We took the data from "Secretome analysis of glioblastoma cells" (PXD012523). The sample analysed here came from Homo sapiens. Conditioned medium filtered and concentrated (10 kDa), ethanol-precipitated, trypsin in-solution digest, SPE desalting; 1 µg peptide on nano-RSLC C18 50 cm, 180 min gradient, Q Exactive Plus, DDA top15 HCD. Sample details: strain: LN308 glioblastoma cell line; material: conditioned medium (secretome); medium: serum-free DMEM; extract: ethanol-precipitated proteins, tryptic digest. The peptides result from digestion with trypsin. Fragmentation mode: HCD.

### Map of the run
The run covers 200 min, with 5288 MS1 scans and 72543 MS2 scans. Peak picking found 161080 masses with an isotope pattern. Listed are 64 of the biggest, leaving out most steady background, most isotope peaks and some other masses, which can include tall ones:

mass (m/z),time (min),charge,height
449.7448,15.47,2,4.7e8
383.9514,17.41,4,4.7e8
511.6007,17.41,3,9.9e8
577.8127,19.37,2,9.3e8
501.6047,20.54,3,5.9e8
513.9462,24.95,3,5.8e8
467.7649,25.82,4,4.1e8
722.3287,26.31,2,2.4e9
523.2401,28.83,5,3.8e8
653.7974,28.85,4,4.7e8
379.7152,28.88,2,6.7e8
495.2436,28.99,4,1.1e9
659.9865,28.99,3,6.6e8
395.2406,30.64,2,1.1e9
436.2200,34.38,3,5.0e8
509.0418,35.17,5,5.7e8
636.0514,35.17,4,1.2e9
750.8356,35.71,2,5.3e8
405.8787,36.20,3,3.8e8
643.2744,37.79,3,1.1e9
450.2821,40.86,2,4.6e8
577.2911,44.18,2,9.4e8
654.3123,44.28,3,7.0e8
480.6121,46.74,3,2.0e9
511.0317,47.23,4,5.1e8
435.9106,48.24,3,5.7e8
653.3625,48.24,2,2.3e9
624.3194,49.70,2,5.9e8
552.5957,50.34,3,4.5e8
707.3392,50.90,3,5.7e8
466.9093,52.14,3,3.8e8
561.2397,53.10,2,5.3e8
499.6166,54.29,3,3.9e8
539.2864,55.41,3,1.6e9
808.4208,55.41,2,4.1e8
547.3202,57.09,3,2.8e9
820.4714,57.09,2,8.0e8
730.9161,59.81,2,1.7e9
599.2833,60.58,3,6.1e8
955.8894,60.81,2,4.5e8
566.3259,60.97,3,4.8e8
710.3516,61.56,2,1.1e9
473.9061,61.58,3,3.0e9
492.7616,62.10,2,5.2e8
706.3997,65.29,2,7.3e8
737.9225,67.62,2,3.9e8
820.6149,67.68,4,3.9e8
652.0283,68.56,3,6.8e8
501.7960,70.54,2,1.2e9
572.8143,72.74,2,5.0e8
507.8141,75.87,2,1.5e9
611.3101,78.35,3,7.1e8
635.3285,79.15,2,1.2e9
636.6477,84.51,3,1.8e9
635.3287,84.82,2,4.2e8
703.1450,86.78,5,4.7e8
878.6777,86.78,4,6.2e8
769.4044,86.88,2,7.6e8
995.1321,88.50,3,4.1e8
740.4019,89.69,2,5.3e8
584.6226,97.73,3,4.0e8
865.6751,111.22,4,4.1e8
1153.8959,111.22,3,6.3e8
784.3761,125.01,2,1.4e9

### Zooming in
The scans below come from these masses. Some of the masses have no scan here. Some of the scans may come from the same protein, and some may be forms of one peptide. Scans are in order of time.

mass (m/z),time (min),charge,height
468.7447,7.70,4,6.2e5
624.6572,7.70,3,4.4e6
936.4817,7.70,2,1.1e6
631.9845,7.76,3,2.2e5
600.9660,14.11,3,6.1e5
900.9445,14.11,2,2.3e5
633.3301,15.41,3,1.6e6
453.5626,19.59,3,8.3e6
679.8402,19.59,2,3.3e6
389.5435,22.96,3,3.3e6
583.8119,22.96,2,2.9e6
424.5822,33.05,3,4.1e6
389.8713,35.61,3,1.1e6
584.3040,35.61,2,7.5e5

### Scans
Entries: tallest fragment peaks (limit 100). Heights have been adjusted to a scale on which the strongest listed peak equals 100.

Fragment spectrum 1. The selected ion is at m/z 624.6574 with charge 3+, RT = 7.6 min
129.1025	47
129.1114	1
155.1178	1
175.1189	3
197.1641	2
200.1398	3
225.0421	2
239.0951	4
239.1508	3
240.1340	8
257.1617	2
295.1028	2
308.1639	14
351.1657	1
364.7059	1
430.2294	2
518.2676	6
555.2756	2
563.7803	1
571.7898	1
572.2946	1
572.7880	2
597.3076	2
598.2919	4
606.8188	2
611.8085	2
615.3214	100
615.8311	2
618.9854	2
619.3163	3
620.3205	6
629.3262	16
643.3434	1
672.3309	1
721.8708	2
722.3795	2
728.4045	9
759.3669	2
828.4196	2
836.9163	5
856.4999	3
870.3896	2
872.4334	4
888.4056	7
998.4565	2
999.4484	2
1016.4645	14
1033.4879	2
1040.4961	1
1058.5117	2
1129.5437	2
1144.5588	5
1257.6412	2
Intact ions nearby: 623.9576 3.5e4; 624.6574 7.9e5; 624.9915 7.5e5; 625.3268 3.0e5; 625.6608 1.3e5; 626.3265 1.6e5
Peptide matches: {"KATEGQGSEQKIPGATNR": "99%"}
Protein: Antithrombin-III (SERPINC1, P41361, Bos taurus), a common contaminant
Ions assigned: 629.3262 is b12^2, 1016.4645 is b10, 728.4045 is y7, 888.4056 is b9, 620.3205 is b12-18^2, 518.2676 is y5, 836.9163 is y16^2, 1144.5588 is b11, 872.4334 is y17^2, 619.3163 is parent-17^3+i, 175.1189 is y1, 200.1398 is b2, 856.4999 is y8, 572.7880 is b11^2, 618.9854 is parent-17^3, 759.3669 is b8, 870.3896 is b9-18, 257.1617 is internal QK, 1257.6412 is b12, 430.2294 is b4, 721.8708 is y14^2, 998.4565 is b10-18, 563.7803 is b11-18^2, 672.3309 is b7, 364.7059 is y7^2

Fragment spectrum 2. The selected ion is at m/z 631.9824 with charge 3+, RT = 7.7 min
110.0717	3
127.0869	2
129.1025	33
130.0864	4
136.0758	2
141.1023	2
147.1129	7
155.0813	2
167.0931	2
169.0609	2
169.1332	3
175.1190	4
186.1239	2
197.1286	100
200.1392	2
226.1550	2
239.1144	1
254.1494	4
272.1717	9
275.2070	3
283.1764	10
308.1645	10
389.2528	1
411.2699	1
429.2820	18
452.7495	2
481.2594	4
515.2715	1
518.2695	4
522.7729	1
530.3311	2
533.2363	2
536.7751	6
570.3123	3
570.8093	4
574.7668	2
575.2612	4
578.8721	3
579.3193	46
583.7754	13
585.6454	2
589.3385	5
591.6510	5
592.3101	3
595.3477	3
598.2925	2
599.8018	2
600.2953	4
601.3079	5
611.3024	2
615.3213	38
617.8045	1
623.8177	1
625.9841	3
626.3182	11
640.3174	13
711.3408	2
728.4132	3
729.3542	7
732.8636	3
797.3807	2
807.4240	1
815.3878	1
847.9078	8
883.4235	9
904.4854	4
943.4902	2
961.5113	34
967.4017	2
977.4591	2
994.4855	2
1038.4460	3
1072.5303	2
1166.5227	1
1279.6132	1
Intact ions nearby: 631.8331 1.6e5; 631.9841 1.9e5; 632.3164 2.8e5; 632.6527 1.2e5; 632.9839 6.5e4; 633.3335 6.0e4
Relative to scan 1, the neutral mass is about 21.97 Da heavier. The peaks in common include that scan's b2, y1, y5 and y7. Shifted by that mass, divided by the ion's charge: that scan's b10 to 1038.4460, b11^2 to 583.7754, b12 to 1279.6132, b12^2 to 640.3174, y14^2 to 732.8636.
Peptide matches: {"KATEGQGSEQKIPGATNR, carrying a sodium ion in place of a proton (+21.982 Da) at an undetermined site": "90%"}
Protein: Antithrombin-III (SERPINC1, P41361, Bos taurus), a common contaminant
Ions assigned: 640.3174 is b12^2, 583.7754 is b11^2, 283.1764 is b3-18, 883.4235 is y17^2, 847.9078 is y16^2, 518.2695 is y5, 575.2612 is b11-17^2, 175.1190 is y1, 625.9841 is parent-18^3, 728.4132 is y7, 1038.4460 is b10, 732.8636 is y14^2, 200.1392 is b2, 574.7668 is b11-18^2, 797.3807 is y15^2, 1279.6132 is b12

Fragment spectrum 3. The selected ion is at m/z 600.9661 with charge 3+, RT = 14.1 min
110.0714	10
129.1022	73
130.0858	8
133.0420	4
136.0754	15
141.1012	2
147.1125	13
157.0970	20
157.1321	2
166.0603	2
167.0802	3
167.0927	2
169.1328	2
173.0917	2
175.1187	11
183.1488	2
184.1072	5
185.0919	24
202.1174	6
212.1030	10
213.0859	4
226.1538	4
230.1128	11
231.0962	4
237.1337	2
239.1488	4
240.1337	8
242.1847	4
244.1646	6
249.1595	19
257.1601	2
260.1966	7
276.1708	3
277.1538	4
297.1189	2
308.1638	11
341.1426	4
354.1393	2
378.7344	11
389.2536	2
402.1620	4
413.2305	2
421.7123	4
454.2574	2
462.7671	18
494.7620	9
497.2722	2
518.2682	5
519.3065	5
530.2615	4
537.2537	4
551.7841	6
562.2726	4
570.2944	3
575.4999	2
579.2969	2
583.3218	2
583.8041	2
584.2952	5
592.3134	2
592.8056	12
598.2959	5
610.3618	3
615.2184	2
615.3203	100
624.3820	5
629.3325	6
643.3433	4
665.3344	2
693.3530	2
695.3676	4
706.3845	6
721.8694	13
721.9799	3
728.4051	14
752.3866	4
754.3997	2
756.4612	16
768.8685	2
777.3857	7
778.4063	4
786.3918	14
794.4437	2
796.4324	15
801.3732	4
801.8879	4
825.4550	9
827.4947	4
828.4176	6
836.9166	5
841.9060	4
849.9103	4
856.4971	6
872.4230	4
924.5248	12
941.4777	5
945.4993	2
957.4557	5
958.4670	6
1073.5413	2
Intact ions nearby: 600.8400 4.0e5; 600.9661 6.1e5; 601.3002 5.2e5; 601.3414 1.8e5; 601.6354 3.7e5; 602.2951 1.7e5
Relative to scan 1, this peptide measures about 71.07 Da lighter. The peaks in common include scan 1's y1, y5, y7, y8, y14^2 and y16^2.
Peptide matches: {"[Carbamidomethyl]-ATEGQGSEQKIPGATNR": "85%", "other": "15%"}
Protein: Antithrombin-III (SERPINC1, P41361, Bos taurus), a common contaminant
Ions assigned: 615.3203 is y6, 728.4051 is y7, 786.3918 is y15^2, 721.8694 is y14^2, 230.1128 is b2, 308.1638 is y6^2, 175.1187 is y1, 212.1030 is b2-18, 777.3857 is y15-18^2, 202.1174 is a2, 856.4971 is y8, 629.3325 is y12^2, 598.2959 is y6-17, 518.2682 is y5, 836.9166 is y16^2, 341.1426 is b3-18, 402.1620 is internal QGSE, 693.3530 is y13^2

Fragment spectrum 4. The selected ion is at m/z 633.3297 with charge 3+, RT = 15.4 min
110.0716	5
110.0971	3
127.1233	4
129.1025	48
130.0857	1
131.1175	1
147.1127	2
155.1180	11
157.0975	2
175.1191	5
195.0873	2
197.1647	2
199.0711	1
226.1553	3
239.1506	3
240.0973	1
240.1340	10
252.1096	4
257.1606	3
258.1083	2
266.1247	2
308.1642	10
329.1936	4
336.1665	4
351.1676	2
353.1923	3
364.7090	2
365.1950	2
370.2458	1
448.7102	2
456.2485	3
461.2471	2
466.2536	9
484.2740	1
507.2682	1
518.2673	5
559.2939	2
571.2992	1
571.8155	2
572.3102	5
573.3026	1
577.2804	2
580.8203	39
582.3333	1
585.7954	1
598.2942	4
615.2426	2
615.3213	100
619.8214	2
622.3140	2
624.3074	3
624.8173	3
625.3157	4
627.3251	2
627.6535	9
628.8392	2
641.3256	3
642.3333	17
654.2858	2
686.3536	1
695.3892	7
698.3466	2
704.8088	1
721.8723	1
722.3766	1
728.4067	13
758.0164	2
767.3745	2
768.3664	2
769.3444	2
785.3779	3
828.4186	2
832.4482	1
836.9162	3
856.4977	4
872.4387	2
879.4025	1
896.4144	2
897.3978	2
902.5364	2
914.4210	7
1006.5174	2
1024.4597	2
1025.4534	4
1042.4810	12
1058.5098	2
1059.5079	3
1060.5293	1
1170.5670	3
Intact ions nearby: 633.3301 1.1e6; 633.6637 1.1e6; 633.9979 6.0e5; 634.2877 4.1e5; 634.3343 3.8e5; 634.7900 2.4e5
Relative to scan 1, this peptide measures about 26.02 Da heavier. The peaks in common include scan 1's y1, y5, y7, y7^2, y8, y14^2, y16^2 and y17^2. Shifted by that mass: that scan's b2 to 226.1553, b4 to 456.2485, b7 to 698.3466, b8 to 785.3779, b9 to 914.4210.
Peptide matches: {"[Delta:H(2)C(2)]-KATEGQGSEQKIPGATNR": "80%", "other": "20%"}
Protein: Antithrombin-III (SERPINC1, P41361, Bos taurus), a common contaminant, if the peptide is right
Ions assigned: 615.3213 is y6, 642.3333 is b12^2, 728.4067 is y7, 1042.4810 is b10, 155.1180 is b1, 308.1642 is y6^2, 627.6535 is parent-17^3, 914.4210 is b9, 518.2673 is y5, 175.1191 is y1, 127.1233 is a1, 598.2942 is y6-17, 856.4977 is y8, 1025.4534 is b10-17, 1170.5670 is b11, 785.3779 is b8, 257.1606 is internal QK, 641.3256 is b6, 836.9162 is y16^2, 226.1553 is b2, 456.2485 is b4, 698.3466 is b7, 896.4144 is b9-18, 577.2804 is b11-17^2, 897.3978 is b9-17, 627.3251 is parent-18^3, 364.7090 is y7^2, 767.3745 is b8-18, 258.1083 is internal EQ, 872.4387 is y17^2, 461.2471 is y4, 448.7102 is b9-18^2, 722.3766 is y14^2+i, 484.2740 is y9-17^2, 585.7954 is b11^2, 721.8723 is y14^2, 240.0973 is internal EQ-18, 370.2458 is internal QKI

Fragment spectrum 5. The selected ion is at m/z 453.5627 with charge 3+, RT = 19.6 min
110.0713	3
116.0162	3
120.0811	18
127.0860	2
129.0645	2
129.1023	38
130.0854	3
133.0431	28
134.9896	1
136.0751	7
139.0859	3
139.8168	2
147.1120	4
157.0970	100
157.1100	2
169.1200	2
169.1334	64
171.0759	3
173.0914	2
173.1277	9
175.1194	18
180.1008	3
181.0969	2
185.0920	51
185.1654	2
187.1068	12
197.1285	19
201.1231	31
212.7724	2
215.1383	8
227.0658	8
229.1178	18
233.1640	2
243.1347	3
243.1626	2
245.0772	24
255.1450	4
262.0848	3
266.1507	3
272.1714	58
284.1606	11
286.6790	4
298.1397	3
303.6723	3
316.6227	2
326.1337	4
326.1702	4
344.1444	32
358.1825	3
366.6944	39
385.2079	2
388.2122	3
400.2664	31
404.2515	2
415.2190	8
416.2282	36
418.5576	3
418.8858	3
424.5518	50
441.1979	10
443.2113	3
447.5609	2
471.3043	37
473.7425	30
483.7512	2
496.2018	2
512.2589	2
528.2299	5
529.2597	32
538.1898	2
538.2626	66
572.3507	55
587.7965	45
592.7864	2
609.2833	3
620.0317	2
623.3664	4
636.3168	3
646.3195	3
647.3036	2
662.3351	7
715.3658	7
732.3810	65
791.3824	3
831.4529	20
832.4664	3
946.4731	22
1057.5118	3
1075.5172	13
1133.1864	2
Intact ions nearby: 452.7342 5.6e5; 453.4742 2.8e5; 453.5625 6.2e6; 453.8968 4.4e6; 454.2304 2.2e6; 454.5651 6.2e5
Peptide matches: {"SPVEDVC[Carbamidomethyl]TAKPR": "99%"}
Protein: Antithrombin-III (SERPINC1, P41361, Bos taurus), a common contaminant
Ions assigned: 157.0970 is a2, 538.2626 is y9^2, 732.3810 is y6, 169.1334 is internal PV-28, 272.1714 is y2, 572.3507 is y5, 185.0920 is b2, 424.5518 is y11^3, 587.7965 is y10^2, 366.6944 is y6^2, 471.3043 is y4, 416.2282 is y7^2, 529.2597 is y9-18^2, 344.1444 is internal VED, 201.1231 is internal VE-28, 400.2664 is y3, 473.7425 is y8^2, 133.0431 is C(cam) immonium, 245.0772 is internal ED, 946.4731 is y8, 831.4529 is y7, 197.1285 is internal PV, 175.1194 is y1, 229.1178 is internal VE, 1075.5172 is y9, 284.1606 is b3, 441.1979 is internal PVED, 227.0658 is internal ED-18, 528.2299 is b5, 255.1450 is y2-17, 326.1337 is internal VED-18, 286.6790 is y5^2, 326.1702 is internal PVE, 443.2113 is internal VEDV, 266.1507 is b3-18, 262.0848 is internal C[Carbamidomethyl]T, 358.1825 is y6-17^2, 609.2833 is b6-18, 1057.5118 is y9-18, 447.5609 is parent-18^3, 592.7864 is b11^2, 157.1100 is y1-18, 173.0914 is internal TA

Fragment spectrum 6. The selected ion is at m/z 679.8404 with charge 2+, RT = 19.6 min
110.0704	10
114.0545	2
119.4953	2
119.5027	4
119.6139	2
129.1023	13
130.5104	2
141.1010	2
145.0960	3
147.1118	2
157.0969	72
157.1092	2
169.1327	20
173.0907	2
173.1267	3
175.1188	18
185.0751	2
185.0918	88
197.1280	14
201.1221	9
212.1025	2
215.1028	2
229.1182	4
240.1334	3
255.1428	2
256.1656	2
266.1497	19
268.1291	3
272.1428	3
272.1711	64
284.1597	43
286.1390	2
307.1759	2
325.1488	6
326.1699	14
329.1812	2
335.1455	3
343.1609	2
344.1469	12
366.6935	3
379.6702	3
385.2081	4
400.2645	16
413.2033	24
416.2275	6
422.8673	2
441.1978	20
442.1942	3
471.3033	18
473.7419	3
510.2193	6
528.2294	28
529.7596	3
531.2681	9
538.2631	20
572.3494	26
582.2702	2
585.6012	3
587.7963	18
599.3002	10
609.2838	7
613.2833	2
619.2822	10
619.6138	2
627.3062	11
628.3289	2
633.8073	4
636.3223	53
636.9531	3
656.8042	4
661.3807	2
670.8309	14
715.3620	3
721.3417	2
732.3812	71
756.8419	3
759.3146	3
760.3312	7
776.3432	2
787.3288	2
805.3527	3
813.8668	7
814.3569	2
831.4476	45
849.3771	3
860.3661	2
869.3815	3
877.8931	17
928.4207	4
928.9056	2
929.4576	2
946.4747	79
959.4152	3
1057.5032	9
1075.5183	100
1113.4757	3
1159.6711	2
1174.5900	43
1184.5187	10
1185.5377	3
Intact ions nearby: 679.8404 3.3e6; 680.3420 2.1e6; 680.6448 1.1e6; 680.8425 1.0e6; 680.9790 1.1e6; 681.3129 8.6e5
The same neutral mass as scan 5, in a different charge state and at about the same time. The peaks in common include that scan's y6^2, y7, y7^2, y8, y8^2, y9, y9^2 and y10^2.
Peptide matches: {"SPVEDVC[Carbamidomethyl]TAKPR": "99%"}
Protein: Antithrombin-III (SERPINC1, P41361, Bos taurus), a common contaminant
Ions assigned: 1075.5183 is y9, 185.0918 is b2, 946.4747 is y8, 157.0969 is a2, 732.3812 is y6, 272.1711 is y2, 636.3223 is y11^2, 831.4476 is y7, 1174.5900 is y10, 284.1597 is b3, 528.2294 is b5, 572.3494 is y5, 413.2033 is b4, 169.1327 is internal PV-28, 538.2631 is y9^2, 441.1978 is internal PVED, 266.1497 is b3-18, 587.7963 is y10^2, 175.1188 is y1, 471.3033 is y4, 400.2645 is y3, 197.1280 is internal PV, 670.8309 is parent-18^2, 326.1699 is internal PVE, 344.1469 is internal VED, 201.1221 is internal VE-28, 1057.5032 is y9-18, 609.2838 is b6-18, 416.2275 is y7^2, 510.2193 is b5-18, 385.2081 is a4, 229.1182 is internal VE, 473.7419 is y8^2, 959.4152 is b9, 366.6935 is y6^2, 145.0960 is internal TA-28, 929.4576 is y8-17, 787.3288 is b7, 255.1428 is y2-17, 157.1092 is y1-18, 215.1028 is internal DV, 173.0907 is internal TA, 256.1656 is a3

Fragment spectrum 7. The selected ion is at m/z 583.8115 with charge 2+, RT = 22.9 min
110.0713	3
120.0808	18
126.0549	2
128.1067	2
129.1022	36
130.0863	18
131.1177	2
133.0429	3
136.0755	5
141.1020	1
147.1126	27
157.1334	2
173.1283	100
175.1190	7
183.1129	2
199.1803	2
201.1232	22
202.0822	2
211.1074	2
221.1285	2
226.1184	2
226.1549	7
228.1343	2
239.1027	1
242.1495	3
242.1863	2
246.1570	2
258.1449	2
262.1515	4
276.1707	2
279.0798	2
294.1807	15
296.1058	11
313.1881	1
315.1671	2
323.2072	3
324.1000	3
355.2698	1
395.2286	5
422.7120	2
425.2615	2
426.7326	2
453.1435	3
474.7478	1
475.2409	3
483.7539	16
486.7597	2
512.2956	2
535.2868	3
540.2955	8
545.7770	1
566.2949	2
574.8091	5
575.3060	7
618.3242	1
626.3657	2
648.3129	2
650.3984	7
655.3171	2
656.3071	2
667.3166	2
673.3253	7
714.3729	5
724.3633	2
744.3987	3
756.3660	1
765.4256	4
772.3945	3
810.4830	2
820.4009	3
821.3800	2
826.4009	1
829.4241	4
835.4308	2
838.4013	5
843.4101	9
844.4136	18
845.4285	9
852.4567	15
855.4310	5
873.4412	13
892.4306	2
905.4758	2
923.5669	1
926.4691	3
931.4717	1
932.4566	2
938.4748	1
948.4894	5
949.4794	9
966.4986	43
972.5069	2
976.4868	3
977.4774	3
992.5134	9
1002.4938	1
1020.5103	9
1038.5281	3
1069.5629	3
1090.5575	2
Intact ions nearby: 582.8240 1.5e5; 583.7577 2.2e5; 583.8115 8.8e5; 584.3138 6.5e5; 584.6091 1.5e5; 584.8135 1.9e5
Peptide matches: {"SLNSDRVTFK": "99%"}
Protein: Antithrombin-III (SERPINC1, P41361, Bos taurus), a common contaminant
Ions assigned: 173.1283 is a2, 966.4986 is y8, 129.1022 is y1-18, 147.1126 is y1, 201.1232 is b2, 120.0808 is F immonium, 130.0863 is y1-17, 483.7539 is y8^2, 852.4567 is y7, 294.1807 is y2, 873.4412 is b8, 949.4794 is y8-17, 1020.5103 is b9, 992.5134 is a9, 540.2955 is y9^2, 650.3984 is y5, 673.3253 is b6, 948.4894 is y8-18, 855.4310 is b8-18, 395.2286 is y3, 574.8091 is parent-18^2, 765.4256 is y6, 772.3945 is b7, 744.3987 is a7, 475.2409 is y8-17^2, 315.1671 is b3, 655.3171 is b6-18, 276.1707 is y2-18, 835.4308 is y7-17, 202.0822 is internal NS, 228.1343 is internal LN, 183.1129 is b2-18, 426.7326 is y7^2, 1002.4938 is b9-18, 474.7478 is y8-18^2
Likely also present: IKIIAPPERK (2+, m/z 582.88): 242.1863 is b2, 355.2698 is b3, 626.3657 is y5, 810.4830 is y7, 923.5669 is y8

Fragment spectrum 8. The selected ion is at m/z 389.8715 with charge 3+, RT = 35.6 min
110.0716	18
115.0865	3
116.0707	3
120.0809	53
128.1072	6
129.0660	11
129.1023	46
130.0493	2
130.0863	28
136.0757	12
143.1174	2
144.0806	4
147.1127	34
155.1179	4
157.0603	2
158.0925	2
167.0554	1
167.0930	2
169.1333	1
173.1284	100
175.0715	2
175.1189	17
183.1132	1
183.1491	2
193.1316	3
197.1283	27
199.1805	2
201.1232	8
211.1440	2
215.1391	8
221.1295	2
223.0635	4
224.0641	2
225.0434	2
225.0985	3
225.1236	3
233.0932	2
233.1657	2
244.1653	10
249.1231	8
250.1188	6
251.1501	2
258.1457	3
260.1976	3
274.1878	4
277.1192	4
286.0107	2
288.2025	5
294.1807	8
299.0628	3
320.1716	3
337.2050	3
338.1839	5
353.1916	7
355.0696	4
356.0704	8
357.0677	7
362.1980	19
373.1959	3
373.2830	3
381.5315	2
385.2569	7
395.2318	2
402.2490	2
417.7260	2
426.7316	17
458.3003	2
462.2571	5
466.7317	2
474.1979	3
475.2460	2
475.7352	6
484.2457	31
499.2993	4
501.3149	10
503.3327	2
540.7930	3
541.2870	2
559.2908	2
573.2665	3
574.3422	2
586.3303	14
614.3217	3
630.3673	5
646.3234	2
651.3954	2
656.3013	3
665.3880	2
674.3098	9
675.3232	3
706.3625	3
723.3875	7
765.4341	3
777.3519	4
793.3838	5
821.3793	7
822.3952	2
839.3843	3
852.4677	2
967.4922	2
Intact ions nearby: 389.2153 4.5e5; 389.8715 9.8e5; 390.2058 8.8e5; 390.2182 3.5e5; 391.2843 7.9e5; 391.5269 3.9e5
Against scan 7, this peptide measures about 0.98 Da heavier. Recurring here: that scan's b2, y1, y2, y3 and y7^2. Moved by the same mass, divided by the ion's charge: scan 7's b6 to 674.3098, y8 to 967.4922, y8^2 to 484.2457, y9^2 to 540.7930.
Peptide matches: {"SLN[Deamidated]SDRVTFK": "99%"}
Protein: Antithrombin-III (SERPINC1, P41361, Bos taurus), a common contaminant
Ions assigned: 173.1284 is a2, 120.0809 is F immonium, 129.1023 is y1-18, 147.1127 is y1, 484.2457 is y8^2, 130.0863 is y1-17, 426.7316 is y7^2, 674.3098 is b6, 201.1232 is b2, 249.1231 is internal TF, 294.1807 is y2, 475.7352 is y8-17^2, 656.3013 is b6-18, 474.1979 is internal N[Deamidated]SDR, 540.7930 is y9^2, 395.2318 is y3, 475.2460 is y8-18^2, 967.4922 is y8, 221.1295 is internal TF-28, 417.7260 is y7-18^2, 183.1132 is b2-18

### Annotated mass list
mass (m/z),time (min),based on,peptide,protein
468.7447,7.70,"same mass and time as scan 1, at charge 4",KATEGQGSEQKIPGATNR,"SERPINC1 of Bos taurus, a contaminant"
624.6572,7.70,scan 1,KATEGQGSEQKIPGATNR,"SERPINC1 of Bos taurus, a contaminant"
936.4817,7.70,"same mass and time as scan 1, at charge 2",KATEGQGSEQKIPGATNR,"SERPINC1 of Bos taurus, a contaminant"
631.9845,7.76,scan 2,"KATEGQGSEQKIPGATNR, carrying a sodium ion in place of a proton (+21.982 Da) at an undetermined site","SERPINC1 of Bos taurus, a contaminant"
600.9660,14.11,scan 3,[Carbamidomethyl]-ATEGQGSEQKIPGATNR,"SERPINC1 of Bos taurus, a contaminant"
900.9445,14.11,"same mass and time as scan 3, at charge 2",[Carbamidomethyl]-ATEGQGSEQKIPGATNR,"SERPINC1 of Bos taurus, a contaminant"
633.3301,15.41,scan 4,[Delta:H(2)C(2)]-KATEGQGSEQKIPGATNR (uncertain),"SERPINC1 of Bos taurus, a contaminant, if the peptide is right"
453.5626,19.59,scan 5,SPVEDVC[Carbamidomethyl]TAKPR,"SERPINC1 of Bos taurus, a contaminant"
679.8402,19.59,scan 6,SPVEDVC[Carbamidomethyl]TAKPR,"SERPINC1 of Bos taurus, a contaminant"
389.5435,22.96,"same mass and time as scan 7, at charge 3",SLNSDRVTFK,"SERPINC1 of Bos taurus, a contaminant"
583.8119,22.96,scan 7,SLNSDRVTFK,"SERPINC1 of Bos taurus, a contaminant"
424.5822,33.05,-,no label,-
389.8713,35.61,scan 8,SLN[Deamidated]SDRVTFK,"SERPINC1 of Bos taurus, a contaminant"
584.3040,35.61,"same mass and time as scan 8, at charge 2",SLN[Deamidated]SDRVTFK,"SERPINC1 of Bos taurus, a contaminant"

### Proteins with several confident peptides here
- Scans 1, 2, 3, 5, 6, 7 and 8: 4 peptides of Antithrombin-III (SERPINC1, P41361, Bos taurus), a common contaminant. These scans cover residues 35-46, 62-79 and 427-436 of its 465 residues. Scan 4 may belong here too.